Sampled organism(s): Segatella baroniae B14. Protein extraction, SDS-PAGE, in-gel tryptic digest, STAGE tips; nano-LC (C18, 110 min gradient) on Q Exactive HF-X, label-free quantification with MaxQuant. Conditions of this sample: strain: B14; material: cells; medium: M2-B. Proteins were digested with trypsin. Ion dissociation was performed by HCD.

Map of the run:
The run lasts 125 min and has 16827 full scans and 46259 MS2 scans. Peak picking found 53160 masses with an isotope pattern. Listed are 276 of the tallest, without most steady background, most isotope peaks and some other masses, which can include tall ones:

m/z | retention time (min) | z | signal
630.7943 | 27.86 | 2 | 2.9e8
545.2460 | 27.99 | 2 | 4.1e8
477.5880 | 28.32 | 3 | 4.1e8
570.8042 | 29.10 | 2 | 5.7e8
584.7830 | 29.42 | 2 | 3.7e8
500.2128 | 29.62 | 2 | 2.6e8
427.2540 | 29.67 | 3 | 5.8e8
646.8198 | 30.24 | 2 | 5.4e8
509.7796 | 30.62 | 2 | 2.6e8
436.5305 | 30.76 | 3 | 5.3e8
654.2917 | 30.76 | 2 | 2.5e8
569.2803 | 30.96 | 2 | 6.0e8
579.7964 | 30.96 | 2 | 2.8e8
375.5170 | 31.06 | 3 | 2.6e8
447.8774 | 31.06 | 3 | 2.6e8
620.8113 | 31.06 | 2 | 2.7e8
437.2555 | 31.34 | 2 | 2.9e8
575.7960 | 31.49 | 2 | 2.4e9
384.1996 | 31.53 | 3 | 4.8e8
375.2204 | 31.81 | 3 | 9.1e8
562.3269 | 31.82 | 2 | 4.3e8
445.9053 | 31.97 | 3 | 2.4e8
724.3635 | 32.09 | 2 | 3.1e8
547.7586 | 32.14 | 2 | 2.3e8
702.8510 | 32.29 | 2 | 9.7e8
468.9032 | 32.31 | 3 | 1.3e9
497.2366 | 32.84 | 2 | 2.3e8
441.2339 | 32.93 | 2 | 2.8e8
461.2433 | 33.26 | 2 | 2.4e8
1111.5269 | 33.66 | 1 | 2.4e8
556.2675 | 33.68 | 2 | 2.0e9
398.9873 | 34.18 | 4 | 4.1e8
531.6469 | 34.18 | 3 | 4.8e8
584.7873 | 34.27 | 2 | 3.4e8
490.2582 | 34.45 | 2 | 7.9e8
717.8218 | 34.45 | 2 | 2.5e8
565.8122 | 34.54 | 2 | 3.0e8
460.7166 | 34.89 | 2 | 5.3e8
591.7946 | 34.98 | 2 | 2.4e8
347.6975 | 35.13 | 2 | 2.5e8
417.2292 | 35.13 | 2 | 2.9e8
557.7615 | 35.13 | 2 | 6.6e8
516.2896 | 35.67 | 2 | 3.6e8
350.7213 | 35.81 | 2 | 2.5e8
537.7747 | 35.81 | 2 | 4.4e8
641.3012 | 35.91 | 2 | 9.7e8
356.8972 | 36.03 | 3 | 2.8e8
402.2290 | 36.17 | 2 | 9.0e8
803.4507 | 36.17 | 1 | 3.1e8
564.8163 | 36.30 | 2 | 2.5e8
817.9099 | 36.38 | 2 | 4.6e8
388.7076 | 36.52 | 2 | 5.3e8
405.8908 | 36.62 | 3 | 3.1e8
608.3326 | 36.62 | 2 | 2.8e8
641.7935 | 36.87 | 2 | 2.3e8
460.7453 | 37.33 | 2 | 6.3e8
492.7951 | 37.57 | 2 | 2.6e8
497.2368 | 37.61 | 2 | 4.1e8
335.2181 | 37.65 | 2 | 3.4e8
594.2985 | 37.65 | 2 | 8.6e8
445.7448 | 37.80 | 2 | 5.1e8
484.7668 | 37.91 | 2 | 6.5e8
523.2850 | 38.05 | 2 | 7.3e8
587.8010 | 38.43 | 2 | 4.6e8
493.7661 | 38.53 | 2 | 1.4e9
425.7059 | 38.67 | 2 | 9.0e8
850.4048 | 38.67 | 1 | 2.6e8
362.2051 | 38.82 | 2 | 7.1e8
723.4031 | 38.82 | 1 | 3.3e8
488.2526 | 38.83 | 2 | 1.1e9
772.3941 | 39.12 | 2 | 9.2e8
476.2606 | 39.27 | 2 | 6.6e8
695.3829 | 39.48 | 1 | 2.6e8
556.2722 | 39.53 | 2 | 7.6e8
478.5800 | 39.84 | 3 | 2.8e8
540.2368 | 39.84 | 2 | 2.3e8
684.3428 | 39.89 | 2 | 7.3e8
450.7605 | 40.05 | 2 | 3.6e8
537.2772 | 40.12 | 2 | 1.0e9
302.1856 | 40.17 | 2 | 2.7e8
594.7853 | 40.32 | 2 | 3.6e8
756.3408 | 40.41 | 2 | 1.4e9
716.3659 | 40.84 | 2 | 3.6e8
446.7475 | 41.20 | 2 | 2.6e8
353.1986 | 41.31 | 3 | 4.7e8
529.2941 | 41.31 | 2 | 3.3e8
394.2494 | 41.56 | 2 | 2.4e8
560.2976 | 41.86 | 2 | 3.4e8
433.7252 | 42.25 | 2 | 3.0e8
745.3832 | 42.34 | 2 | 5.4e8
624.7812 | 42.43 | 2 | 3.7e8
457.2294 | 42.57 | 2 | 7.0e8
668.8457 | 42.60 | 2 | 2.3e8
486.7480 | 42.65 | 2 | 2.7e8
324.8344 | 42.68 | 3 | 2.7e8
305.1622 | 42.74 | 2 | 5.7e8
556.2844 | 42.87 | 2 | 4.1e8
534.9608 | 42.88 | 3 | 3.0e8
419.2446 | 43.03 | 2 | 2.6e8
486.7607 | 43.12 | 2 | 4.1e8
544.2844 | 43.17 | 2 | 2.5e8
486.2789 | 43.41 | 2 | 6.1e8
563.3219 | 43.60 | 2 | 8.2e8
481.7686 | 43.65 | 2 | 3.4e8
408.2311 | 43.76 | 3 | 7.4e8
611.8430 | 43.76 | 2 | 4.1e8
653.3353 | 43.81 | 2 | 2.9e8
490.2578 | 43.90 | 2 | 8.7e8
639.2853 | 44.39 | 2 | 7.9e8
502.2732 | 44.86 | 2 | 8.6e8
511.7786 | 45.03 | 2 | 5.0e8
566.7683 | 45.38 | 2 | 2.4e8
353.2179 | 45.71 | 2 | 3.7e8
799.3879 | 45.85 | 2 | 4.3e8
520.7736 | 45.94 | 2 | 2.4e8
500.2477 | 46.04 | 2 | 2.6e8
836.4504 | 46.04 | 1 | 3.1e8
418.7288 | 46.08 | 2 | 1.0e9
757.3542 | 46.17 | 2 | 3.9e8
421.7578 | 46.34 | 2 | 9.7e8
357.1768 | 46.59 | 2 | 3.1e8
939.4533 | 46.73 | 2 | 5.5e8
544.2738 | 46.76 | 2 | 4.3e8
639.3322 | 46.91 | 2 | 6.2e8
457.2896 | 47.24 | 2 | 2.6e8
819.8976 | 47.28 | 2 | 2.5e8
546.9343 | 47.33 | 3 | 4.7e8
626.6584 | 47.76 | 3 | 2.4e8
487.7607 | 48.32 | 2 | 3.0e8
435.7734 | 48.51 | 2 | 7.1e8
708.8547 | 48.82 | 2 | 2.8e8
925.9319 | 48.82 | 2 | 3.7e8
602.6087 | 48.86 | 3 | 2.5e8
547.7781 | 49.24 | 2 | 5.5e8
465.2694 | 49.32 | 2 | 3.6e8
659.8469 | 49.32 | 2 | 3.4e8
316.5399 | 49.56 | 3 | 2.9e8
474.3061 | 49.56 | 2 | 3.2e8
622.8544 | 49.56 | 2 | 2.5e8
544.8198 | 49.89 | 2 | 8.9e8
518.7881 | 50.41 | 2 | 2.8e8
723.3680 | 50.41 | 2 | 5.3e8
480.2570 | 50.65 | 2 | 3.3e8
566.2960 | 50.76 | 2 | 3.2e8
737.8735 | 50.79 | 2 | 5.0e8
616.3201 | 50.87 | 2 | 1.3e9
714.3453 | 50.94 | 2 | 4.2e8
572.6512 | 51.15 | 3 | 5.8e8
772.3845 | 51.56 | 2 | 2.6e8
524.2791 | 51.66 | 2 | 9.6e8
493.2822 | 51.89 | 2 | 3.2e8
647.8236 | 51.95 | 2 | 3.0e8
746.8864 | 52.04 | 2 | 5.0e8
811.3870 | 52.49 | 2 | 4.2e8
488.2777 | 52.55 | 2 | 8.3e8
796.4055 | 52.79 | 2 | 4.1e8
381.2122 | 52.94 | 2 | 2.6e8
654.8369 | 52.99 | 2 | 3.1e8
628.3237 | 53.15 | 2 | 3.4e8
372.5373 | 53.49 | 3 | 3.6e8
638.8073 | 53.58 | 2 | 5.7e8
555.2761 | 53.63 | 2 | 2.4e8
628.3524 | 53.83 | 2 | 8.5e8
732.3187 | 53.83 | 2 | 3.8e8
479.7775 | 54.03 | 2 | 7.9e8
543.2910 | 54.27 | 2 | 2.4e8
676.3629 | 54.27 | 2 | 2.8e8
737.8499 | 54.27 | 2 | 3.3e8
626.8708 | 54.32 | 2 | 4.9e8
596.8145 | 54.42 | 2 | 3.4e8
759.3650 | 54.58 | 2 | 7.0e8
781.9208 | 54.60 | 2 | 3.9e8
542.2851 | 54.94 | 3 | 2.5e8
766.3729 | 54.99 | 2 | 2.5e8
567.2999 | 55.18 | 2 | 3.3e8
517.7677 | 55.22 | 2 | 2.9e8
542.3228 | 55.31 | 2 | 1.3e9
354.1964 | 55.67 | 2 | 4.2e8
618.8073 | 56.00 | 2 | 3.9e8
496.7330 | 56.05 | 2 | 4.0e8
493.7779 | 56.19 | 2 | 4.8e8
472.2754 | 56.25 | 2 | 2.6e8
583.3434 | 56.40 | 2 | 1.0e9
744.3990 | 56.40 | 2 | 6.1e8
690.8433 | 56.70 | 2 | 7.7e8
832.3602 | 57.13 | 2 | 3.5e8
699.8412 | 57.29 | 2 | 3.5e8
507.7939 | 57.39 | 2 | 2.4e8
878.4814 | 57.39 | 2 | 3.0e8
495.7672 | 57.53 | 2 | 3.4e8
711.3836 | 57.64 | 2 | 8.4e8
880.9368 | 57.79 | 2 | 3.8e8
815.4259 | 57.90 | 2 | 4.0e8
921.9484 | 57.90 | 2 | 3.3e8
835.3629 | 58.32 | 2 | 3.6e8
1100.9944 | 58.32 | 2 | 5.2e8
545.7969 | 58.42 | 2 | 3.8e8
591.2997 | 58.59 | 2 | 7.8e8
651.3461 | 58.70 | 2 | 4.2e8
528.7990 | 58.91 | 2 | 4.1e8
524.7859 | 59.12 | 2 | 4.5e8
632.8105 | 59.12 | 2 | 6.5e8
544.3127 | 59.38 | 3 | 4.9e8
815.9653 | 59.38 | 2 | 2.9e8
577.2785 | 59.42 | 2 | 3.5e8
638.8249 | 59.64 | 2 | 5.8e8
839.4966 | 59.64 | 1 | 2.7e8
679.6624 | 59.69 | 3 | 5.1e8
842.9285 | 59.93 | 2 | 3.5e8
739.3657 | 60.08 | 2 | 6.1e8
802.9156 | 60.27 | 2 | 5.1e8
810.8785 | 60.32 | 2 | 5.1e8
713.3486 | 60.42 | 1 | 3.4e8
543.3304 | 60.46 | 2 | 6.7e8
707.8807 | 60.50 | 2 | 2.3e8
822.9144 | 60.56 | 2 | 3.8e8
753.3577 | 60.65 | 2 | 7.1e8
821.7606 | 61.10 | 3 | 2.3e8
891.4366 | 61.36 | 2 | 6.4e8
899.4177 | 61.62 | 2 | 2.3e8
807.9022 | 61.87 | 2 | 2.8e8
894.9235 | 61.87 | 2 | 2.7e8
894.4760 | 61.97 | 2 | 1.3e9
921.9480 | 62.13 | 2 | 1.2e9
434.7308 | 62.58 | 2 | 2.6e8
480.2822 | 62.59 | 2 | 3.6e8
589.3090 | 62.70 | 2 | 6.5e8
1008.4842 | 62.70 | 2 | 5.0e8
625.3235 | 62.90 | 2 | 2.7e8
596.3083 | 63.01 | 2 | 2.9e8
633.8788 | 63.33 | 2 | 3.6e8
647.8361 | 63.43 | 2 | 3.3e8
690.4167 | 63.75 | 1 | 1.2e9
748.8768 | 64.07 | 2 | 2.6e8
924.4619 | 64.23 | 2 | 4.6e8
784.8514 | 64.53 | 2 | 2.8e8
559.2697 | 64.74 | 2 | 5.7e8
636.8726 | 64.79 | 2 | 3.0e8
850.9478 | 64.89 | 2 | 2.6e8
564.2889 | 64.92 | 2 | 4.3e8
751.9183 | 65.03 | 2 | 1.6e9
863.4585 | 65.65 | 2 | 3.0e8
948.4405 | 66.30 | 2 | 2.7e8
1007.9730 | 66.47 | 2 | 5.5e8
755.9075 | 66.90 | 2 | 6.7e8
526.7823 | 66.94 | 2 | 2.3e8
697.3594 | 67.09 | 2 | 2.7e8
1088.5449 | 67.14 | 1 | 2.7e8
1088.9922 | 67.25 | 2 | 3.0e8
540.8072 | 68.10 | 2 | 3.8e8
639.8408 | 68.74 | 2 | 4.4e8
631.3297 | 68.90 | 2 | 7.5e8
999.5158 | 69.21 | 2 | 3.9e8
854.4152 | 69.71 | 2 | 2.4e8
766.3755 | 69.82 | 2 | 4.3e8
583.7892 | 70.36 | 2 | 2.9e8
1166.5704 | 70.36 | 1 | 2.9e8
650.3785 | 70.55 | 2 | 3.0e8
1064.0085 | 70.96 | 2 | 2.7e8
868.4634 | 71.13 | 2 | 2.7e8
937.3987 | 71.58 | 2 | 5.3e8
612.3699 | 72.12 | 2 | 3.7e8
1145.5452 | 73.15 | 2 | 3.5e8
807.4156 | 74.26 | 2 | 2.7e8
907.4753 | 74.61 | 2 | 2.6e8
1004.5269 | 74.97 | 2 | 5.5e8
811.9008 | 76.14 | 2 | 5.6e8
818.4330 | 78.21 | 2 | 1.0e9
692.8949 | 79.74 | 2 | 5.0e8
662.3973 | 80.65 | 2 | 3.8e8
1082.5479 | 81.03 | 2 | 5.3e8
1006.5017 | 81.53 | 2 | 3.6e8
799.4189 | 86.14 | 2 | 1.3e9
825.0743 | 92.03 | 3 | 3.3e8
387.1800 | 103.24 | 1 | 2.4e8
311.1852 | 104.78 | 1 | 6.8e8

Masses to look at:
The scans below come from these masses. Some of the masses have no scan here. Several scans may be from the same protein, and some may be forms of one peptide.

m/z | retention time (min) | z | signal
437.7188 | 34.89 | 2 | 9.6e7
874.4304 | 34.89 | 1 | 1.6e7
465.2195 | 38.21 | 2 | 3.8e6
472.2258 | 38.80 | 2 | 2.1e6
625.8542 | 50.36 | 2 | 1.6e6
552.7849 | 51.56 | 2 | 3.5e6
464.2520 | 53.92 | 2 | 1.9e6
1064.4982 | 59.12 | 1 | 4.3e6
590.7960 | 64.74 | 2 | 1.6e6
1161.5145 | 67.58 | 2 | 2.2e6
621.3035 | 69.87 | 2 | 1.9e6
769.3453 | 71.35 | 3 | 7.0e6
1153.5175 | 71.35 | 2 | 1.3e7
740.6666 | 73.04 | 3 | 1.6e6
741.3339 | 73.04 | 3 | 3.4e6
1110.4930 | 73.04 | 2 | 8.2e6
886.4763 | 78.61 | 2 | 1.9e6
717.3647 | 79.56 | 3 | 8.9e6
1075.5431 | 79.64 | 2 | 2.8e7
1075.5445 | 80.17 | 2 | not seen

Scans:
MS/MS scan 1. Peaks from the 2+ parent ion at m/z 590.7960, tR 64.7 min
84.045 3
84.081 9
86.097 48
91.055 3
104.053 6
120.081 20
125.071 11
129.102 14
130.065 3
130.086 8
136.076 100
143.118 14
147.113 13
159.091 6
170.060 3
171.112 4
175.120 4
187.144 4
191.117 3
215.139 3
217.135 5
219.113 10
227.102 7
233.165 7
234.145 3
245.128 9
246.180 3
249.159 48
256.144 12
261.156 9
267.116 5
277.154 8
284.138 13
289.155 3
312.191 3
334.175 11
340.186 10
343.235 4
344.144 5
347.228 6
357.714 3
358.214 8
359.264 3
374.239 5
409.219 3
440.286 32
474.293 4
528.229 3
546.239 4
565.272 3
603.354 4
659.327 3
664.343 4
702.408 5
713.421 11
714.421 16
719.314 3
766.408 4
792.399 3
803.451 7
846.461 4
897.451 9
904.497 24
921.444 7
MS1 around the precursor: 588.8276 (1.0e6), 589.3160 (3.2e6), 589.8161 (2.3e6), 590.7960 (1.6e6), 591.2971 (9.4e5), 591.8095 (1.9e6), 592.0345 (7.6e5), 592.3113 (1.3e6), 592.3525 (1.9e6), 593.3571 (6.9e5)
Likeliest peptide: PWMYYPPVK (confidence 99%)
Marked peaks:
imm K-NH3 84.081
imm M 104.053
y_1-H2O 129.102
y_1-NH3 130.086
imm Y 136.076
y_1 147.113
imm W 159.091
y_2 246.180
a_2 256.144
b_2 284.138
y_3 343.235
y_4 440.286
y_5 603.354
y_6 766.408
y_7 897.451

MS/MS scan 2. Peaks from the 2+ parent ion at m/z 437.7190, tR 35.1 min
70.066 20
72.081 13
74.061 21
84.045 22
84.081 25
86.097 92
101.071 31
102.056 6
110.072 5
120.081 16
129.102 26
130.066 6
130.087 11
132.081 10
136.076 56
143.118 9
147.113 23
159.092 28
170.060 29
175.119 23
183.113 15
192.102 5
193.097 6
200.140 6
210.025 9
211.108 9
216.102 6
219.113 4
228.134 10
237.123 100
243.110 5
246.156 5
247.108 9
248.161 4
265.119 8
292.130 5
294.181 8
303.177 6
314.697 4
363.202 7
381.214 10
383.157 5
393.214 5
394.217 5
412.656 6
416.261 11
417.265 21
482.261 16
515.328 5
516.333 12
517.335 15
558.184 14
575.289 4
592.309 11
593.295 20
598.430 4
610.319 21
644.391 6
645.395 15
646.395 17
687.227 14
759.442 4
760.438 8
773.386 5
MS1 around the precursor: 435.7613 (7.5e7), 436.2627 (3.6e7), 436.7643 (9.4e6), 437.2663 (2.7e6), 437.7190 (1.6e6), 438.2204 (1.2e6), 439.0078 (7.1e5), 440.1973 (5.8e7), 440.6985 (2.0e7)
Likeliest peptide: TYQTSFK (confidence 99%)
Marked peaks:
a_1 74.061
imm Q-NH3 84.045
imm K-NH3 84.081
imm Q 101.071
imm F 120.081
y_1-H2O 129.102
y_1-NH3 130.087
imm Y 136.076
y_1 147.113
a_2 237.123
b_2-H2O 247.108
b_2 265.119
y_2 294.181
y_3-H2O 363.202
y_3 381.214
y_4 482.261
y_5-H2O 592.309
y_5-NH3 593.295
y_5 610.319
y_6 773.386

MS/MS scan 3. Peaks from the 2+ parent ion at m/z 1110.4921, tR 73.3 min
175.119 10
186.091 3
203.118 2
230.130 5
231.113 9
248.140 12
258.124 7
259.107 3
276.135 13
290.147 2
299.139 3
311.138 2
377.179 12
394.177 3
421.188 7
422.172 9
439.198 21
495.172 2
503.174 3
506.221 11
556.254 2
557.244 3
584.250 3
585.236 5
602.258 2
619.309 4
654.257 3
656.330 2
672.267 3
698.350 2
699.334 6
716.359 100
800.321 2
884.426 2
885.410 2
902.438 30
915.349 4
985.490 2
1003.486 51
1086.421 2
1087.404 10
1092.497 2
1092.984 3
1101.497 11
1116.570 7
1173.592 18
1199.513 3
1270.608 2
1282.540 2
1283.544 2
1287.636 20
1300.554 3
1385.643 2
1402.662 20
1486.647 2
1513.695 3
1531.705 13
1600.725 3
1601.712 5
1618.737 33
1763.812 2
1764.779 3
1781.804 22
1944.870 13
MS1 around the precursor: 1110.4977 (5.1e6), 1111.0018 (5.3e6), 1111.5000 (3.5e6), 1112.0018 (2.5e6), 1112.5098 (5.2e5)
Likeliest peptide: QFYYSEDNGITWPIESDR (confidence 99%)
Marked peaks:
y_1 175.119
a_2 248.140
b_2-H2O 258.124
b_2-NH3 259.107
b_2 276.135
y_2 290.147
internal FY 311.138
y_3 377.179
b_3-H2O 421.188
b_3-NH3 422.172
b_3 439.198
internal YSED 495.172
y_4 506.221
b_4-H2O 584.250
b_4-NH3 585.236
b_4 602.258
y_5 619.309
b_5-NH3 672.267
y_6-H2O 698.350
y_6-NH3 699.334
y_6 716.359
b_6-H2O 800.321
y_7-H2O 884.426
y_7-NH3 885.410
y_7 902.438
b_7-H2O 915.349
y_8 1003.486
b_9-H2O 1086.421
b_9-NH3 1087.404
parent-H2O^2+ 1101.497
y_9 1116.570
y_10 1173.592
b_10-H2O 1199.513
y_11-NH3 1270.608
y_11 1287.636
b_11-H2O 1300.554
y_12-NH3 1385.643
y_12 1402.662
y_13-H2O 1513.695
y_13 1531.705
y_14-H2O 1600.725
y_14 1618.737
y_15-NH3 1764.779
y_15 1781.804
y_16 1944.870

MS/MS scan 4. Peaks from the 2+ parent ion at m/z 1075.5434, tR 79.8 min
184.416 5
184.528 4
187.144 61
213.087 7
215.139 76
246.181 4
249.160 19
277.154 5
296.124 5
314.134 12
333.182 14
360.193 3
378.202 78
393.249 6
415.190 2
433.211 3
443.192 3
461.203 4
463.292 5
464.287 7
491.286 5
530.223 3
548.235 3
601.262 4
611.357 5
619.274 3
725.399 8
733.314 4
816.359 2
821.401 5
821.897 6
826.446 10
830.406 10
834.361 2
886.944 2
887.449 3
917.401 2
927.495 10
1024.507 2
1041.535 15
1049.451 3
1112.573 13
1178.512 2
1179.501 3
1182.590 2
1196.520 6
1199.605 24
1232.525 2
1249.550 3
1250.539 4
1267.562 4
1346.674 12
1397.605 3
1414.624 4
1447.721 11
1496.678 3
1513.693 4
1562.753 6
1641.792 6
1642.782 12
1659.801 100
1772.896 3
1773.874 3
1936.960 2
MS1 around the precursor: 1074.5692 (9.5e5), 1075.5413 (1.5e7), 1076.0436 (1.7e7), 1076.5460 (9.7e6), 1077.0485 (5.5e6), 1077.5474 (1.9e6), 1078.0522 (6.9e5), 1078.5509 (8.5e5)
Likeliest peptide: TIYIPDTFSANTTNFAFVK (confidence 99%)
Marked peaks:
a_2 187.144
internal PD 213.087
b_2 215.139
y_2 246.181
internal IY-CO 249.160
internal IY 277.154
internal PDT-H2O 296.124
internal PDT 314.134
b_3-H2O 360.193
b_3 378.202
y_3 393.249
internal PDTF 461.203
a_4 463.292
y_4 464.287
b_4 491.286
internal PDTFS 548.235
y_5 611.357
internal PDTFSA 619.274
y_6 725.399
y_15-H2O^2+ 821.401
y_15-NH3^2+ 821.897
y_7 826.446
y_15^2+ 830.406
y_16^2+ 886.944
y_16^2+ M+1 887.449
y_8 927.495
y_9-NH3 1024.507
y_9 1041.535
y_10 1112.573
y_11 1199.605
y_12 1346.674
y_13 1447.721
y_14 1562.753
y_15-H2O 1641.792
y_15-NH3 1642.782
y_15 1659.801
y_16 1772.896

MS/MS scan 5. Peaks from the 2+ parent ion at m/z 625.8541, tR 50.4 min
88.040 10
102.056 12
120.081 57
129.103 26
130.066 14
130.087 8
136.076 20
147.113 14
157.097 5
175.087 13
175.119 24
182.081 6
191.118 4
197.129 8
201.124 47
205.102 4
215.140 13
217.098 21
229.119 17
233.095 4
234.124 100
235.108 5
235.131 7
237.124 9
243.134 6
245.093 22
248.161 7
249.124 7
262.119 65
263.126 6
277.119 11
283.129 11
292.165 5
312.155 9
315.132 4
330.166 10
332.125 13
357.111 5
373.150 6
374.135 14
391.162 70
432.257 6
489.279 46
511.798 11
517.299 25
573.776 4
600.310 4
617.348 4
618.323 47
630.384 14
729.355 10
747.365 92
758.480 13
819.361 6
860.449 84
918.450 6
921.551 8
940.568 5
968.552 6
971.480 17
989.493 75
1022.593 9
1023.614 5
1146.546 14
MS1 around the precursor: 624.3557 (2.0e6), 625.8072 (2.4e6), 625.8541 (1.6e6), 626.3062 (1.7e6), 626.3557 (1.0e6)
Likeliest peptide: DITYKLPTATK (confidence 99%)
Marked peaks:
a_1 88.040
y_1-H2O 129.103
y_1-NH3 130.087
imm Y 136.076
y_1 147.113
a_2 201.124
b_2 229.119
y_2 248.161
b_3-H2O 312.155
b_3 330.166
y_9^2+ 511.798
y_5 517.299
y_6 630.384
y_7 758.480
y_8 921.551
y_9 1022.593
Apparently also in the isolation window: NFEIEEGGTVR (2+), giving y_1 175.119, b_2 262.119, b_3 391.162, y_4 432.257, y_5 489.279, y_6 618.323, y_7 747.365, y_8 860.449, y_9 989.493

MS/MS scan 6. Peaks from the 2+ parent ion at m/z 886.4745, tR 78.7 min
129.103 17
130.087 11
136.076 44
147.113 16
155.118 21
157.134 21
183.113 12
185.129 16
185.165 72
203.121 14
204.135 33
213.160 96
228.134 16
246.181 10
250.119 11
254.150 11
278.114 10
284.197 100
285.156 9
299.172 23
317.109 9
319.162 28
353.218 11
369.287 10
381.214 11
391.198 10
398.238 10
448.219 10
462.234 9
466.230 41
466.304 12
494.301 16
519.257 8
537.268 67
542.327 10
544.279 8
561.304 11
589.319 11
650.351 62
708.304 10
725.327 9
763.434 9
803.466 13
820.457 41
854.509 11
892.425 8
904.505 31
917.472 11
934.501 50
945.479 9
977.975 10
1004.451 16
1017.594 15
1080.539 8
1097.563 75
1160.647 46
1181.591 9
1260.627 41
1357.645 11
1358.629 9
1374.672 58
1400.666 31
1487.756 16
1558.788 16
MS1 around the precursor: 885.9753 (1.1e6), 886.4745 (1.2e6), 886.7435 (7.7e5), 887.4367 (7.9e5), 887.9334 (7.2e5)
Likeliest peptide: LVALNYYNGIIAFDGK as its M+1 isotope (confidence 99%)
Marked peaks:
y_1-H2O 129.103
y_1-NH3 130.087
imm Y 136.076
y_1 147.113
internal AL-CO 157.134
internal AL 185.129
a_2 185.165
y_2 204.135
b_2 213.160
internal LN 228.134
internal NY-CO 250.119
internal NY 278.114
b_3 284.197
internal NGI 285.156
internal ALN 299.172
y_3 319.162
internal LNY 391.198
internal VALN 398.238
y_4-H2O 448.219
internal ALNY 462.234
y_4 466.230
b_5-NH3 494.301
y_5-H2O 519.257
y_5 537.268
y_6 650.351
y_7 763.434
y_8 820.457
y_9-NH3 917.472
y_9 934.501
y_10-NH3 1080.539
y_10 1097.563
y_11 1260.627
y_12-NH3 1357.645
y_12 1374.672
y_13 1487.756
y_14 1558.788

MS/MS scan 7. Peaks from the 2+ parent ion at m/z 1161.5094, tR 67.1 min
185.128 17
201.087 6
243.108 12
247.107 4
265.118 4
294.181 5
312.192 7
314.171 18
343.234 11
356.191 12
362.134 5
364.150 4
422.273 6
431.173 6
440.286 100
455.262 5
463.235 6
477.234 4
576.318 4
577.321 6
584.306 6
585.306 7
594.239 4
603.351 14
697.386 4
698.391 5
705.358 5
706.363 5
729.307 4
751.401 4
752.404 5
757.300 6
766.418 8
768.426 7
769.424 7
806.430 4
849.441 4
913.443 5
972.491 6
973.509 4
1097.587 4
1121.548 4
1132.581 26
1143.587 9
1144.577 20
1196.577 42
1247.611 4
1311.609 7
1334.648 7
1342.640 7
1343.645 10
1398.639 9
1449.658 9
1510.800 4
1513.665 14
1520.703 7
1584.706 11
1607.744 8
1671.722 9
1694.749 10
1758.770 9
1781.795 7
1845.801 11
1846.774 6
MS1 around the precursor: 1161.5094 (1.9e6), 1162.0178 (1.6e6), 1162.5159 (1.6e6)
Relative to scan 1, the neutral mass is about 1141.43 Da heavier. Recurring here: that scan's y_3, y_4, y_5 and y_6.
Likeliest peptide: LAEYSSSADSDPWM(+15.99)YYPPVK (confidence 90%)
Marked peaks:
b_2 185.128
internal AE 201.087
internal PPV 294.181
b_3 314.171
y_3 343.234
internal AEY 364.150
y_4-H2O 422.273
internal PWM(+15.99) 431.173
y_4 440.286
b_4 477.234
internal PWM(+15.99)Y 594.239
y_5 603.351
internal PWM(+15.99)YY 757.300
y_6 766.418
y_7 913.443
y_9-CH4SO 1132.581
y_9 1196.577
y_10-CH4SO 1247.611
y_10 1311.609
y_11-CH4SO 1334.648
y_11 1398.639
y_12 1513.665
y_13-CH4SO 1520.703
y_13 1584.706
y_14-CH4SO 1607.744
y_14 1671.722
y_15 1758.770
y_16-CH4SO 1781.795
y_16 1845.801

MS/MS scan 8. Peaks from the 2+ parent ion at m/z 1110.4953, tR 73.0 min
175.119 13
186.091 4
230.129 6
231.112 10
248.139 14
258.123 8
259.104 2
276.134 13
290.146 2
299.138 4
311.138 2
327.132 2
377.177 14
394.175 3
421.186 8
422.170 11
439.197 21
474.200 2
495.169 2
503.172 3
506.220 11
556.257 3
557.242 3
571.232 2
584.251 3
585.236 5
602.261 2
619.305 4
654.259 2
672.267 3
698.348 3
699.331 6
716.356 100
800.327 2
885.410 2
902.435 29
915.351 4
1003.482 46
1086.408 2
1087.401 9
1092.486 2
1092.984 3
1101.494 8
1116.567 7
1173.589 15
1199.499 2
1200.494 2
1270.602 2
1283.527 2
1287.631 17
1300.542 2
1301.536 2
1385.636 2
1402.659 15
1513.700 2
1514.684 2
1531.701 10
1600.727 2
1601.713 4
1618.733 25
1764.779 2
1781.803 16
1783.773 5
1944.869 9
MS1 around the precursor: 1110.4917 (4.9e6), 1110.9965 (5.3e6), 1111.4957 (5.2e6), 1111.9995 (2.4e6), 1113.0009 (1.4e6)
The same precursor as scan 3 and at about the same time. Shared peaks include that scan's y_9, y_10, y_11, y_12, y_13, y_14, y_15 and y_16.
Likeliest peptide: QFYYSEDNGITWPIESDR (confidence 99%)
Marked peaks:
y_1 175.119
a_2 248.139
b_2-H2O 258.123
b_2-NH3 259.104
b_2 276.134
y_2 290.146
internal YY-CO 299.138
internal FY 311.138
internal YY 327.132
y_3 377.177
b_3-H2O 421.186
b_3-NH3 422.170
b_3 439.197
internal FYY 474.200
internal YSED 495.169
y_4 506.220
b_4-H2O 584.251
b_4-NH3 585.236
b_4 602.261
y_5 619.305
b_5-NH3 672.267
y_6-H2O 698.348
y_6-NH3 699.331
y_6 716.356
b_6-H2O 800.327
y_7-NH3 885.410
y_7 902.435
b_7-H2O 915.351
y_8 1003.482
b_9-H2O 1086.408
b_9-NH3 1087.401
parent-H2O^2+ 1101.494
y_9 1116.567
y_10 1173.589
b_10-H2O 1199.499
b_10-NH3 1200.494
y_11-NH3 1270.602
y_11 1287.631
b_11-H2O 1300.542
b_11-NH3 1301.536
y_12-NH3 1385.636
y_12 1402.659
y_13-H2O 1513.700
y_13-NH3 1514.684
y_13 1531.701
y_14-H2O 1600.727
y_14 1618.733
y_15-NH3 1764.779
y_15 1781.803
y_16 1944.869

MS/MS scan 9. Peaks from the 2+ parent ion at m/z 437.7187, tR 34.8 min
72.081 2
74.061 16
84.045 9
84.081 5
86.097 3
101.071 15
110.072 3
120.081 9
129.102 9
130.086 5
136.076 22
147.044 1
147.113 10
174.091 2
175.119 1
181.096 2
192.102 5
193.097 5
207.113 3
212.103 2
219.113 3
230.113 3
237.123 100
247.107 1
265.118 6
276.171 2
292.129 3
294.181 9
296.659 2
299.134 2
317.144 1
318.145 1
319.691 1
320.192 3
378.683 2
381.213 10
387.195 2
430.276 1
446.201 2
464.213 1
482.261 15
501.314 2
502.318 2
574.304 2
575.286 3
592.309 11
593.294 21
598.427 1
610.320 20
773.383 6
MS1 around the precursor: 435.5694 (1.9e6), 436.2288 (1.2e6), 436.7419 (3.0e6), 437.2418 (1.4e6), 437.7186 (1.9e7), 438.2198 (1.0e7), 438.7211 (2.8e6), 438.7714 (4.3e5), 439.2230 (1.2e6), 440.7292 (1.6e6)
Same precursor as scan 2 and at about the same time. Shared peaks include that scan's b_2, y_1, y_2, y_3, y_4, y_5 and y_6.
Likeliest peptide: TYQTSFK (confidence 99%)
Marked peaks:
a_1 74.061
imm Q-NH3 84.045
imm K-NH3 84.081
imm Q 101.071
imm F 120.081
y_1-H2O 129.102
y_1-NH3 130.086
imm Y 136.076
y_1 147.113
internal QT-H2O 212.103
internal QT 230.113
a_2 237.123
b_2-H2O 247.107
b_2 265.118
y_2-H2O 276.171
internal YQ 292.129
y_2 294.181
y_5-H2O^2+ 296.659
internal QTS-H2O 299.134
internal QTS 317.144
y_6-NH3^2+ 378.683
y_3 381.213
y_6^2+ 387.195
internal QTSF 464.213
y_4 482.261
y_5-H2O 592.309
y_5-NH3 593.294
y_5 610.320
y_6 773.383

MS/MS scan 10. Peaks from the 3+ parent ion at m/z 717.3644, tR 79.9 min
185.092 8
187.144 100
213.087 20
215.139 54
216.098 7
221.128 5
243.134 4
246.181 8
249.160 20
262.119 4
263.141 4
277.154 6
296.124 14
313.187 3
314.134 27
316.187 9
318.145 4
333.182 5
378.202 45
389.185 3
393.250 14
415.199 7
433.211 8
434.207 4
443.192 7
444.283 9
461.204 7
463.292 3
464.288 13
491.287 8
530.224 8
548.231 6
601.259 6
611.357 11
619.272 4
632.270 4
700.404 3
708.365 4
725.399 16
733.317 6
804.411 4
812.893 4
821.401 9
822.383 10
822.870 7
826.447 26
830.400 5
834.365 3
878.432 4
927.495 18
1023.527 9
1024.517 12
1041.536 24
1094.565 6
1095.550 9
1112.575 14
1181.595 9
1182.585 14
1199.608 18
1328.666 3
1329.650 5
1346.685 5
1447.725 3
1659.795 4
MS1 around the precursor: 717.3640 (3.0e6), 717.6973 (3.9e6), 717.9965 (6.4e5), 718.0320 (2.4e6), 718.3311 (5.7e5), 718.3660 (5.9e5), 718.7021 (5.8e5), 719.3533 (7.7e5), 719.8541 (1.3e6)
The same neutral mass as scan 4, at another charge and at about the same time. Recurring here: scan 4's y_8, y_9, y_10, y_11, y_12, y_13, y_15 and y_15^2+.
Likeliest peptide: TIYIPDTFSANTTNFAFVK (confidence 99%)
Marked peaks:
internal PD-CO 185.092
a_2 187.144
internal PD 213.087
b_2 215.139
internal NT 216.098
y_2 246.181
internal IY-CO 249.160
internal NF 262.119
internal IY 277.154
internal PDT-H2O 296.124
internal PDT 314.134
b_3 378.202
y_3 393.250
internal TNFA 434.207
internal PDTF 461.204
a_4 463.292
y_4 464.288
b_4 491.287
y_5 611.357
internal PDTFSA 619.272
y_6-NH3 708.365
y_6 725.399
b_7 804.411
y_15-H2O^2+ 821.401
y_7 826.447
y_15^2+ 830.400
y_16-NH3^2+ 878.432
y_8 927.495
y_9-H2O 1023.527
y_9-NH3 1024.517
y_9 1041.536
y_10-H2O 1094.565
y_10-NH3 1095.550
y_10 1112.575
y_11-H2O 1181.595
y_11-NH3 1182.585
y_11 1199.608
y_12-H2O 1328.666
y_12-NH3 1329.650
y_12 1346.685
y_13 1447.725
y_15 1659.795

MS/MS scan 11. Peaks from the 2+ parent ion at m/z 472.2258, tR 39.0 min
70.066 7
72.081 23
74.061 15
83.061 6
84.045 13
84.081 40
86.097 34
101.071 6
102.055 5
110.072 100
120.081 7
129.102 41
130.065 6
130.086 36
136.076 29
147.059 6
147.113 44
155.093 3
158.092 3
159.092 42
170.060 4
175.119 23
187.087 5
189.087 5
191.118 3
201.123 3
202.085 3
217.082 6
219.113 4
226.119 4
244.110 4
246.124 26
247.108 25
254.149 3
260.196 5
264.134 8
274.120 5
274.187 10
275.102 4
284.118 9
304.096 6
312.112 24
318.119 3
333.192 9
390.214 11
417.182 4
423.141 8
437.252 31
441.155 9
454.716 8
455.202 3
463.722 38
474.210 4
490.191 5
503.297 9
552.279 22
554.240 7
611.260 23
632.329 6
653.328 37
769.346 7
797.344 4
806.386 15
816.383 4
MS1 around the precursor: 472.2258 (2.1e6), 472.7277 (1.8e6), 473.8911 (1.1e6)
Likeliest peptide: HC(+71.04)ELGWK (confidence 90%)
Marked peaks:
imm E-H2O 84.045
imm K-NH3 84.081
imm L/I 86.097
imm E 102.055
imm H 110.072
y_1-H2O 129.102
y_1-NH3 130.086
y_1 147.113
imm W 159.092
internal GW 244.110
a_2 284.118
internal C(+71.04)E 304.096
b_2 312.112
y_2 333.192
y_3 390.214
internal C(+71.04)EL 417.182
b_3-H2O 423.141
b_3 441.155
y_4 503.297
b_4 554.240
b_5 611.260
a_6 769.346
b_6 797.344
y_6 806.386

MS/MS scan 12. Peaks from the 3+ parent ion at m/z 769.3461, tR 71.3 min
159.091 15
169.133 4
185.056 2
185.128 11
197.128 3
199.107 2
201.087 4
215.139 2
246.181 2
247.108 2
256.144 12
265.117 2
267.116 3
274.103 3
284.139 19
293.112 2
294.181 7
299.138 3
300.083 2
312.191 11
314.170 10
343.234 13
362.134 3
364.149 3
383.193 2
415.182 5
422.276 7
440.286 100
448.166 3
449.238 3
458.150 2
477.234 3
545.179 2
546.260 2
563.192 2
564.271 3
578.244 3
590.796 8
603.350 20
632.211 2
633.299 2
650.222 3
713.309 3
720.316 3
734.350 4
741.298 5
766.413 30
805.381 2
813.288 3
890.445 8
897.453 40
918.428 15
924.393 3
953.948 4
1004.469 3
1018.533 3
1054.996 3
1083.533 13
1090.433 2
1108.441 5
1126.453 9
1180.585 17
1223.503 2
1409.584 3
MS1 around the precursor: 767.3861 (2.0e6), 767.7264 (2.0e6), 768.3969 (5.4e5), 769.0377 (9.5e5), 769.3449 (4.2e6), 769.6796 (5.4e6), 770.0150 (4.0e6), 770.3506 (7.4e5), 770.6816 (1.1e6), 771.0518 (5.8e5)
Against scan 7, the neutral mass is about 15.99 Da lighter. The peaks in common include that scan's b_2, b_3, b_4, y_3, y_4, y_5 and y_6. Shifted by that mass: that scan's y_7 to 897.453, y_9 to 1180.585.
Likeliest peptide: LAEYSSSADSDPWMYYPPVK (confidence 99%)
Marked peaks:
imm W 159.091
internal PV-CO 169.133
b_2 185.128
internal PV 197.128
internal AE 201.087
y_2 246.181
internal PW-CO 256.144
internal EY-CO 265.117
internal SAD 274.103
internal PW 284.139
internal EY 293.112
internal PPV 294.181
b_3 314.170
y_3 343.234
internal AEY 364.149
internal PWM 415.182
y_4-H2O 422.276
y_4 440.286
a_4 449.238
b_4 477.234
b_5-H2O 546.260
b_5 564.271
internal PWMY 578.244
y_9^2+ 590.796
y_5 603.350
b_7-H2O 720.316
y_6 766.413
y_7 897.453
b_9 924.393
y_8 1083.533
b_11-H2O 1108.441
b_11 1126.453
y_9 1180.585
b_12 1223.503
b_13 1409.584

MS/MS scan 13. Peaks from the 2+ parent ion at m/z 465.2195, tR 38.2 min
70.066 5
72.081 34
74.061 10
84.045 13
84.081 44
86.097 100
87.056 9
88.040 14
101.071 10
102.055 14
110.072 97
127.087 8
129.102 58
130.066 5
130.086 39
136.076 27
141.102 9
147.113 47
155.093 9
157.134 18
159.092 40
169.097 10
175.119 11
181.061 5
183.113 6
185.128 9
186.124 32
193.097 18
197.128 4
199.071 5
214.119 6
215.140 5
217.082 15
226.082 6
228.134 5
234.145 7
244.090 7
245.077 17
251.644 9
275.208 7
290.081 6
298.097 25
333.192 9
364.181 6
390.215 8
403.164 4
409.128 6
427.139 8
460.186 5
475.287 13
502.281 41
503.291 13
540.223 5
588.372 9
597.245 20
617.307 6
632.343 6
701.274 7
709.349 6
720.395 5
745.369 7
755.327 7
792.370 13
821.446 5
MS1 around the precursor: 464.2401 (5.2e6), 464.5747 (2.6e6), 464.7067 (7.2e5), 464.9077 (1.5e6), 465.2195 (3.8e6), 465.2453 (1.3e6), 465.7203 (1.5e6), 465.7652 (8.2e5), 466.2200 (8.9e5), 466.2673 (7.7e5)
Compared with scan 11, this peptide measures about 14.01 Da lighter. Recurring here: that scan's y_1, y_2 and y_3. Moved by the same mass: that scan's b_2 to 298.097, b_3 to 427.139, b_4 to 540.223, b_5 to 597.245, y_6 to 792.370.
Likeliest peptide: HC(+57.02)ELGWK (confidence 99%)
Marked peaks:
imm E-H2O 84.045
imm K-NH3 84.081
imm L/I 86.097
imm E 102.055
imm H 110.072
y_1-H2O 129.102
y_1-NH3 130.086
y_1 147.113
imm W 159.092
internal C(+57.02)E 290.081
b_2 298.097
y_2 333.192
y_3 390.215
internal C(+57.02)EL 403.164
b_3-H2O 409.128
b_3 427.139
internal C(+57.02)ELG 460.186
b_4 540.223
b_5 597.245
y_5 632.343
y_6 792.370

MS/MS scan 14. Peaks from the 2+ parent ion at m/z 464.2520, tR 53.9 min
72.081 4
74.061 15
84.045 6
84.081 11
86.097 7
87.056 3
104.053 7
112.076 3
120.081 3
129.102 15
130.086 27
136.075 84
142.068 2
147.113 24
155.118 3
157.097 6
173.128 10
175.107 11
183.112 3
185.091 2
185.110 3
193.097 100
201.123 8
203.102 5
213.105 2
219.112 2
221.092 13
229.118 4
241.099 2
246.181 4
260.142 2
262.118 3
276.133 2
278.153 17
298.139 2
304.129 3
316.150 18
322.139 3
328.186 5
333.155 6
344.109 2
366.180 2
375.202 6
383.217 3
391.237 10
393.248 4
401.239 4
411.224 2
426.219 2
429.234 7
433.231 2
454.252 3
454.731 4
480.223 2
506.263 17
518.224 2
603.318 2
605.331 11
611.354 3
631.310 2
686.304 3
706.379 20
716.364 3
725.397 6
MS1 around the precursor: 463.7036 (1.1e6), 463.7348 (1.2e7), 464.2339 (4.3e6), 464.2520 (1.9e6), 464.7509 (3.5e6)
Compared with scan 10, this peptide measures about 1222.58 Da lighter. Shared peaks include that scan's y_2, y_3, y_5 and y_6.
Likeliest peptide: TTNFAFVK (confidence 99%)
Marked peaks:
imm V 72.081
a_1 74.061
imm K-NH3 84.081
imm N 87.056
imm F 120.081
y_1-H2O 129.102
y_1-NH3 130.086
y_1 147.113
a_2 175.107
b_2-H2O 185.091
b_2 203.102
y_2 246.181
y_3 393.248
b_5-NH3 518.224
y_5 611.354
y_6 725.397

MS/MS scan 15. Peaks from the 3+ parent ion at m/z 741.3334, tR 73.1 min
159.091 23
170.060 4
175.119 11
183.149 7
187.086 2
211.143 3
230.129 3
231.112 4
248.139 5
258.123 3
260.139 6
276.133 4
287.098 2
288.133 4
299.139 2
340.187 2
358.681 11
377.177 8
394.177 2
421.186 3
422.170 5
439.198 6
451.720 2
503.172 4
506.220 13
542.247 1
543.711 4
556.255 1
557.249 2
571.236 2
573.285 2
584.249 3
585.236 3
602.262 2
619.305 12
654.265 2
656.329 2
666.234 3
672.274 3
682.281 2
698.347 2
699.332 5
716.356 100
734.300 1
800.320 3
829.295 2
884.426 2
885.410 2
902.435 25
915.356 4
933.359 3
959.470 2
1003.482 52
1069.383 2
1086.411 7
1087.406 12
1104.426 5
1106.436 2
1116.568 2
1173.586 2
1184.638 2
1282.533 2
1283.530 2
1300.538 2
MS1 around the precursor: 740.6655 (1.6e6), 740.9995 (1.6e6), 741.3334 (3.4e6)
Likeliest peptide: QFYYSEDNGITWPIESDR as its M+2 isotope (confidence 99%)
Marked peaks:
imm W 159.091
y_1 175.119
internal PI-CO 183.149
internal PI 211.143
a_2 248.139
b_2-H2O 258.123
internal TW-CO 260.139
b_2 276.133
internal DNG 287.098
internal TW 288.133
internal PIE 340.187
y_6^2+ 358.681
y_3 377.177
b_3-H2O 421.186
b_3-NH3 422.170
b_3 439.198
y_7^2+ 451.720
y_4 506.220
internal PIESD 542.247
b_4-H2O 584.249
b_4-NH3 585.236
b_4 602.262
y_5 619.305
y_6-H2O 698.347
y_6-NH3 699.332
y_6 716.356
b_6-H2O 800.320
y_7-H2O 884.426
y_7-NH3 885.410
y_7 902.435
b_7-H2O 915.356
b_7 933.359
y_8 1003.482
b_9-H2O 1086.411
b_9-NH3 1087.406
b_9 1104.426
y_9 1116.568
y_10 1173.586
b_11-H2O 1300.538

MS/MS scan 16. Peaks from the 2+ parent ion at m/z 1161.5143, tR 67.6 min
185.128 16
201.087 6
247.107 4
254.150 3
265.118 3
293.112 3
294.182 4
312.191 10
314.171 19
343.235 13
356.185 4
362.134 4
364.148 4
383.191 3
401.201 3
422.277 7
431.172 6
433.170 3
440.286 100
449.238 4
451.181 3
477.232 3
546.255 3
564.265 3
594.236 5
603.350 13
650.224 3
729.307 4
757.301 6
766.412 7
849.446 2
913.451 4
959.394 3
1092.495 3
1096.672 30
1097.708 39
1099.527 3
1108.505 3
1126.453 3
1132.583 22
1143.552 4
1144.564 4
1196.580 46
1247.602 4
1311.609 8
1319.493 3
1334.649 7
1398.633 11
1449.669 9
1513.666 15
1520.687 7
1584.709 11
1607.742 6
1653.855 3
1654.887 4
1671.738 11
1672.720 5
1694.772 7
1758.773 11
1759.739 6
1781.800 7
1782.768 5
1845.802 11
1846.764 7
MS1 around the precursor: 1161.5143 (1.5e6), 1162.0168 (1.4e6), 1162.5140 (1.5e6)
Same precursor as scan 7 and at about the same time. Shared peaks include scan 7's y_9, y_10, y_11, y_12, y_13, y_14, y_15 and y_16.
Likeliest peptide: LAEYSSSADSDPWM(+15.99)YYPPVK (confidence 99%)
Marked peaks:
b_2 185.128
internal AE 201.087
internal EY-CO 265.118
internal EY 293.112
internal PPV 294.182
b_3 314.171
y_3 343.235
internal AEY 364.148
y_4-H2O 422.277
internal PWM(+15.99) 431.172
y_4 440.286
a_4 449.238
internal AEYS 451.181
b_4 477.232
b_5-H2O 546.255
b_5 564.265
internal PWM(+15.99)Y 594.236
y_5 603.350
internal PWM(+15.99)YY 757.301
y_6 766.412
y_7-CH4SO 849.446
y_7 913.451
y_8 1099.527
b_11 1126.453
y_9-CH4SO 1132.583
y_9 1196.580
y_10-CH4SO 1247.602
y_10 1311.609
y_11-CH4SO 1334.649
y_11 1398.633
y_12-CH4SO 1449.669
y_12 1513.666
y_13 1584.709
y_14-CH4SO 1607.742
y_14 1671.738
y_15-CH4SO 1694.772
y_15 1758.773
y_16-CH4SO 1781.800
y_16 1845.802

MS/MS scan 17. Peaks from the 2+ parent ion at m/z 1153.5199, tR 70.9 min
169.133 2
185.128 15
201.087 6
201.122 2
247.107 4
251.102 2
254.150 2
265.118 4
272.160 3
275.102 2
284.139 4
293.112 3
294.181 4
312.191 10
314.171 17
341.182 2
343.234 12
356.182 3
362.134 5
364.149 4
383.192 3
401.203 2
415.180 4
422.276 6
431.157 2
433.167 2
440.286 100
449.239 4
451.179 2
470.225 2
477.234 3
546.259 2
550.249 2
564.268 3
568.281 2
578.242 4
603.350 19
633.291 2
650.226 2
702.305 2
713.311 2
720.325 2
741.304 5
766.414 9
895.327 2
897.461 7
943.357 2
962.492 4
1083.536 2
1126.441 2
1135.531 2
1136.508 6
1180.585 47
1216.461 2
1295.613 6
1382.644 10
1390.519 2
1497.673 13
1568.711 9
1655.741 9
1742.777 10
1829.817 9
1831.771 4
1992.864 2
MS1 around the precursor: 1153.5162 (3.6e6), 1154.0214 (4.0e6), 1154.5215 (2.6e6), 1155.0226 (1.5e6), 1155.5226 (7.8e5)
Same neutral mass as scan 12, at another charge and at about the same time. Recurring here: that scan's b_5, y_3, y_4, y_5, y_6, y_7, y_8 and y_9.
Likeliest peptide: LAEYSSSADSDPWMYYPPVK (confidence 99%)
Marked peaks:
b_2 185.128
internal AE 201.087
internal YS 251.102
internal EY-CO 265.118
internal EY-H2O 275.102
internal PW 284.139
internal EY 293.112
internal PPV 294.181
b_3 314.171
y_3 343.234
internal AEY 364.149
internal PWM 415.180
y_4-H2O 422.276
y_4 440.286
a_4 449.239
internal AEYS 451.179
b_4 477.234
b_5-H2O 546.259
b_5 564.268
internal PWMY 578.242
y_5 603.350
b_6-H2O 633.291
b_7-H2O 720.325
internal PWMYY 741.304
y_6 766.414
y_7 897.461
y_8 1083.536
y_9 1180.585
y_10 1295.613
y_11 1382.644
y_12 1497.673
y_13 1568.711
y_14 1655.741
y_15 1742.777
y_16 1829.817
y_17 1992.864

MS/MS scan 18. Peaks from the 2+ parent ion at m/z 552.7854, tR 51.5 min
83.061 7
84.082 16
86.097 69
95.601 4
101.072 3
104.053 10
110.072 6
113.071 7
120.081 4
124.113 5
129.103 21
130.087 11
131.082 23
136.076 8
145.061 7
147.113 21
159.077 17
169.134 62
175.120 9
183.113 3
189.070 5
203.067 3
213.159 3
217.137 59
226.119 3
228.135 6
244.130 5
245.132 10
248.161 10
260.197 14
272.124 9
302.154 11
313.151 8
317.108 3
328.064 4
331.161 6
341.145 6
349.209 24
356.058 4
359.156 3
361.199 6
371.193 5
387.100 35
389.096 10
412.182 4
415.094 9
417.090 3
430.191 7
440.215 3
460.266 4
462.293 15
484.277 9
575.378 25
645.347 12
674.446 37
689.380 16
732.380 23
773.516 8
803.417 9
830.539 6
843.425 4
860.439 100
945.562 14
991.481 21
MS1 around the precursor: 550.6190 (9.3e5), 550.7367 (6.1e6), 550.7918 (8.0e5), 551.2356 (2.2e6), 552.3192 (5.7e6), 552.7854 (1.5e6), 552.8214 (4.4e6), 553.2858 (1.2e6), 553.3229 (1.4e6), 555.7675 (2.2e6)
Likeliest peptide: IMGASGQVWR (confidence 99%)
Marked peaks:
imm L/I 86.097
imm Q 101.072
imm M 104.053
y_1 175.120
a_2 217.137
b_2 245.132
b_3 302.154
y_2 361.199
y_3 460.266
y_5 645.347
y_6 732.380
y_7 803.417
y_8 860.439
y_9 991.481

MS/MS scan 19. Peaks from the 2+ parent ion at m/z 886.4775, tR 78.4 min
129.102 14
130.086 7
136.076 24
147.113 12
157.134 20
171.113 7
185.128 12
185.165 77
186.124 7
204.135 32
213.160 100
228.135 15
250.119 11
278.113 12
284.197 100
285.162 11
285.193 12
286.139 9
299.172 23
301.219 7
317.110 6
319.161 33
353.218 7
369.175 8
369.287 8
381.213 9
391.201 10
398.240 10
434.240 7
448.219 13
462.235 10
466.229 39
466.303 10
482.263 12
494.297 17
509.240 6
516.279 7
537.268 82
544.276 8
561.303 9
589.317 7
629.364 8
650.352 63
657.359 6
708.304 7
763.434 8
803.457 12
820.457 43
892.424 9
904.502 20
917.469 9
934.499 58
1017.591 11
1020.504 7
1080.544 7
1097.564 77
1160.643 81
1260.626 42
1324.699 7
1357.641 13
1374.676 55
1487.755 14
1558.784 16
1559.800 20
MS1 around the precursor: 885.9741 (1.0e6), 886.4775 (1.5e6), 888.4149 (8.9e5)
Likeliest peptide: LVALNYYNGIIAFDGK as its M+1 isotope (confidence 99%)
Marked peaks:
y_1-H2O 129.102
y_1-NH3 130.086
imm Y 136.076
y_1 147.113
internal AL-CO 157.134
internal VA 171.113
internal AL 185.128
a_2 185.165
y_2-H2O 186.124
y_2 204.135
b_2 213.160
internal LN 228.135
internal NY-CO 250.119
internal NY 278.113
b_3 284.197
internal ALN 299.172
y_3 319.161
internal LNY 391.201
internal VALN 398.240
y_4-H2O 448.219
internal ALNY 462.235
y_4 466.229
b_5-NH3 494.297
y_5 537.268
y_6 650.352
b_6-NH3 657.359
y_7 763.434
y_8 820.457
y_9-NH3 917.469
y_9 934.499
y_10-NH3 1080.544
y_10 1097.564
y_11 1260.626
y_12-NH3 1357.641
y_12 1374.676
y_13 1487.755
y_14 1558.784
y_14 M+1 1559.800

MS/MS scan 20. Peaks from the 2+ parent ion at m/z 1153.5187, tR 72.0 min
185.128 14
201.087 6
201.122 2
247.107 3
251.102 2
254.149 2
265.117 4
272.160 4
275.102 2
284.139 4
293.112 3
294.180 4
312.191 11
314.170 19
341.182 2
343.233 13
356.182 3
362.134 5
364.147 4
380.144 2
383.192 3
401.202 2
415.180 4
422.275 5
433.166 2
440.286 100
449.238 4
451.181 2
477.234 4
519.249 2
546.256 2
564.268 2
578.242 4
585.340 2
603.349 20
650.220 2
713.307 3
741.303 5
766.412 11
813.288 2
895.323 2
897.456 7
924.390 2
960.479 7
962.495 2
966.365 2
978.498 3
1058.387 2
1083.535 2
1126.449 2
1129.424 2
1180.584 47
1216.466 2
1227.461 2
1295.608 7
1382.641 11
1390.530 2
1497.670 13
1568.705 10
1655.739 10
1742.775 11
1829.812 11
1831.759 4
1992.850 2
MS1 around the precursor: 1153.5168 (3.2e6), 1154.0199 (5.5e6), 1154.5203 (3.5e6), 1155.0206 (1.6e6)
The same precursor as scan 17. The peaks in common include that scan's y_10, y_11, y_12, y_13, y_14, y_15, y_16 and y_17.
Likeliest peptide: LAEYSSSADSDPWMYYPPVK (confidence 99%)
Marked peaks:
b_2 185.128
internal AE 201.087
internal YS 251.102
internal EY-CO 265.117
internal EY-H2O 275.102
internal PW 284.139
internal EY 293.112
internal PPV 294.180
b_3 314.170
y_3 343.233
internal EYS-H2O 362.134
internal AEY 364.147
internal EYS 380.144
internal PWM 415.180
y_4-H2O 422.275
y_4 440.286
a_4 449.238
internal AEYS 451.181
b_4 477.234
b_5-H2O 546.256
b_5 564.268
internal PWMY 578.242
y_5 603.349
internal PWMYY 741.303
y_6 766.412
y_7 897.456
b_9 924.390
y_8 1083.535
b_11 1126.449
y_9 1180.584
y_10 1295.608
y_11 1382.641
y_12 1497.670
y_13 1568.705
y_14 1655.739
y_15 1742.775
y_16 1829.812
y_17 1992.850

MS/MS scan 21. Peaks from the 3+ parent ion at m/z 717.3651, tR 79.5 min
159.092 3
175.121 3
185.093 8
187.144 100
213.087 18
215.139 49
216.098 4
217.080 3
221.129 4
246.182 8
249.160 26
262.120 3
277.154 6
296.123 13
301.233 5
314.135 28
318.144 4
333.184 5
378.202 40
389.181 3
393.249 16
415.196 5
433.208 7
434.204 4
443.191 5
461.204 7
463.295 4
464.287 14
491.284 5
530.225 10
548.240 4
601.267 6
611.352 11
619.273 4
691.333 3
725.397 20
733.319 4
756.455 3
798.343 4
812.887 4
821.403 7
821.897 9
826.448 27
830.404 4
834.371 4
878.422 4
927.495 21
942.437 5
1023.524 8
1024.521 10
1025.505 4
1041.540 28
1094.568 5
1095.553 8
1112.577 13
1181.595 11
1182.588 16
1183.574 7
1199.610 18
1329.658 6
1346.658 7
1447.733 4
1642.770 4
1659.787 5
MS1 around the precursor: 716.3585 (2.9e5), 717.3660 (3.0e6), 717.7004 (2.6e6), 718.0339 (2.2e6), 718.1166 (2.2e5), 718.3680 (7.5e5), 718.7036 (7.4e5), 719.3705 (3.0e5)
Same neutral mass as scan 4, in a different charge state and at about the same time. Recurring here: scan 4's y_8, y_9, y_10, y_11, y_12, y_13, y_15 and y_15^2+.
Likeliest peptide: TIYIPDTFSANTTNFAFVK (confidence 99%)
Marked peaks:
internal PD-CO 185.093
a_2 187.144
internal PD 213.087
b_2 215.139
internal NT 216.098
internal DT 217.080
y_2 246.182
internal IY-CO 249.160
internal NF 262.120
internal IY 277.154
internal PDT-H2O 296.123
internal PDT 314.135
b_3 378.202
y_3 393.249
internal TNFA 434.204
internal PDTF 461.204
a_4 463.295
y_4 464.287
b_4 491.284
y_5 611.352
internal PDTFSA 619.273
y_6 725.397
y_15-H2O^2+ 821.403
y_15-NH3^2+ 821.897
y_7 826.448
y_15^2+ 830.404
y_16-NH3^2+ 878.422
y_8 927.495
y_9-H2O 1023.524
y_9-NH3 1024.521
y_9 1041.540
y_10-H2O 1094.568
y_10-NH3 1095.553
y_10 1112.577
y_11-H2O 1181.595
y_11-NH3 1182.588
y_11 1199.610
y_12-NH3 1329.658
y_12 1346.658
y_13 1447.733
y_15-NH3 1642.770
y_15 1659.787

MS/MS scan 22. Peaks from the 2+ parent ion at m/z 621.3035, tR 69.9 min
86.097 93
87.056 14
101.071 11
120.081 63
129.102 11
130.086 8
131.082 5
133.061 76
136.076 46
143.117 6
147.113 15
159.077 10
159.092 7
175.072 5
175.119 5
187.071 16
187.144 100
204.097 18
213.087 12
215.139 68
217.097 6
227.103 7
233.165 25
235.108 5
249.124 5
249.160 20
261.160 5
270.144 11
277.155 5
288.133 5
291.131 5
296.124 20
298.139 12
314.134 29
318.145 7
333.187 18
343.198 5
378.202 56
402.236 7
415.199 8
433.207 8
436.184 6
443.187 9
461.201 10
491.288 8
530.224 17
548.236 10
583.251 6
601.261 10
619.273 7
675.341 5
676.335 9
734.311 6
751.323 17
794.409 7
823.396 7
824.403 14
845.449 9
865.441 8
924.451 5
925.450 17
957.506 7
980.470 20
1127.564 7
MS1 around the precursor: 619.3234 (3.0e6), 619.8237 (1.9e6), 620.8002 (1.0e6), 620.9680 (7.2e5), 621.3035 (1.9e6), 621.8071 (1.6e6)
Against scan 10, this peptide measures about 908.48 Da lighter. Recurring here: scan 10's b_2, b_3 and b_4. Moved by the same mass: that scan's y_9 to 133.061 (y_1 here), y_10 to 204.097 (y_2 here), y_11 to 291.131 (y_3 here), y_15 to 751.323 (y_7 here).
Likeliest peptide: TIYIPDTFSAN (confidence 99%)
Marked peaks:
imm L/I 86.097
imm N 87.056
imm F 120.081
internal SA-CO 131.082
y_1 133.061
imm Y 136.076
internal SA 159.077
y_2-NH3 187.071
a_2 187.144
y_2 204.097
internal PD 213.087
b_2 215.139
internal FS-H2O 217.097
internal FS 235.108
internal TF 249.124
internal IY-CO 249.160
internal IY 277.155
y_3 291.131
internal PDT-H2O 296.124
internal PDT 314.134
b_3 378.202
internal PDTF 461.201
b_4 491.288
internal PDTFS 548.236
internal PDTFSA 619.273
y_7 751.323

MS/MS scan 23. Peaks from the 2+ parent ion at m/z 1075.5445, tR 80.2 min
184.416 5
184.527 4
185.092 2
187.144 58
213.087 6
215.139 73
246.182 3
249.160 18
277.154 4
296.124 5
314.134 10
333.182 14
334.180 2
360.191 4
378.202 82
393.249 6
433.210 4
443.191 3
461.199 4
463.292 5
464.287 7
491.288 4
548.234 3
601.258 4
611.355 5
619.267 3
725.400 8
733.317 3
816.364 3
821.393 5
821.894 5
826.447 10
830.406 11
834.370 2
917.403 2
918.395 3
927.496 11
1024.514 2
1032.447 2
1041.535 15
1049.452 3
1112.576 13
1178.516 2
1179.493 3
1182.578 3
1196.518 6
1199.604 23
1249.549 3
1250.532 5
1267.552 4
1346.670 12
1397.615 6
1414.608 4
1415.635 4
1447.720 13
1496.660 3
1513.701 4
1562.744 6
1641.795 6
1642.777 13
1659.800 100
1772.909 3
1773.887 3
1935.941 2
Same neutral mass as scan 21, in a different charge state. The peaks in common include that scan's y_8, y_9, y_10, y_11, y_12, y_13, y_15 and y_15^2+.
Likeliest peptide: TIYIPDTFSANTTNFAFVK (confidence 99%)
Marked peaks:
internal PD-CO 185.092
a_2 187.144
internal PD 213.087
b_2 215.139
y_2 246.182
internal IY-CO 249.160
internal IY 277.154
internal PDT-H2O 296.124
internal PDT 314.134
b_3-H2O 360.191
b_3 378.202
y_3 393.249
internal PDTF 461.199
a_4 463.292
y_4 464.287
b_4 491.288
internal PDTFS 548.234
y_5 611.355
y_6 725.400
y_15-H2O^2+ 821.393
y_15-NH3^2+ 821.894
y_7 826.447
y_15^2+ 830.406
y_8 927.496
y_9-NH3 1024.514
y_9 1041.535
y_10 1112.576
y_11-NH3 1182.578
y_11 1199.604
y_12 1346.670
y_13 1447.720
y_14 1562.744
y_15-H2O 1641.795
y_15-NH3 1642.777
y_15 1659.800
y_17 1935.941

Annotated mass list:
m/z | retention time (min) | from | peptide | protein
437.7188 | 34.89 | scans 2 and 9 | TYQTSFK | BNR/Asp-box repeat domain protein (D8DZS3)
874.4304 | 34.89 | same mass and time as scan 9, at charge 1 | TYQTSFK | BNR/Asp-box repeat domain protein (D8DZS3)
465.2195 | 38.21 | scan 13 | HC(+57.02)ELGWK | BNR/Asp-box repeat domain protein (D8DZS3)
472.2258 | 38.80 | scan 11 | HC(+71.04)ELGWK | BNR/Asp-box repeat domain protein (D8DZS3)
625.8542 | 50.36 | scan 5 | DITYKLPTATK | BNR/Asp-box repeat domain protein (D8DZS3)
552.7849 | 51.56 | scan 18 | IMGASGQVWR | BNR/Asp-box repeat domain protein (D8DZS3)
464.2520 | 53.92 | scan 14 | TTNFAFVK | BNR/Asp-box repeat domain protein (D8DZS3)
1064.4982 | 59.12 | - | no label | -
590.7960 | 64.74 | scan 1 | PWMYYPPVK | BNR/Asp-box repeat domain protein (D8DZS3)
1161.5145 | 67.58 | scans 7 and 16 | LAEYSSSADSDPWM(+15.99)YYPPVK | BNR/Asp-box repeat domain protein (D8DZS3)
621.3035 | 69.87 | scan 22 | TIYIPDTFSAN | BNR/Asp-box repeat domain protein (D8DZS3)
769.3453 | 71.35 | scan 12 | LAEYSSSADSDPWMYYPPVK | BNR/Asp-box repeat domain protein (D8DZS3)
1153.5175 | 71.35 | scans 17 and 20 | LAEYSSSADSDPWMYYPPVK | BNR/Asp-box repeat domain protein (D8DZS3)
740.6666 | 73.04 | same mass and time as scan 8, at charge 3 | QFYYSEDNGITWPIESDR | BNR/Asp-box repeat domain protein (D8DZS3)
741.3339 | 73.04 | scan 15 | QFYYSEDNGITWPIESDR as its M+2 isotope | BNR/Asp-box repeat domain protein (D8DZS3)
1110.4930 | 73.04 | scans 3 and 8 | QFYYSEDNGITWPIESDR | BNR/Asp-box repeat domain protein (D8DZS3)
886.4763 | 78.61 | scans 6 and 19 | LVALNYYNGIIAFDGK as its M+1 isotope | BNR/Asp-box repeat domain protein (D8DZS3)
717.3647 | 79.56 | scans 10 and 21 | TIYIPDTFSANTTNFAFVK | BNR/Asp-box repeat domain protein (D8DZS3)
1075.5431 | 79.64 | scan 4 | TIYIPDTFSANTTNFAFVK | BNR/Asp-box repeat domain protein (D8DZS3)
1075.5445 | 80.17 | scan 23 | TIYIPDTFSANTTNFAFVK | BNR/Asp-box repeat domain protein (D8DZS3)

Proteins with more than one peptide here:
- Scans 1, 2, 3, 4, 5, 6, 7, 8, 9, 10, 11, 12, 13, 14, 15, 16, 17, 18, 19, 20, 21, 22 and 23: 11 peptides of BNR/Asp-box repeat domain protein (PBR_0538, D8DZS3, Segatella baroniae). These scans cover residues 307-390, 399-408 and 411-424 of its 424 residues.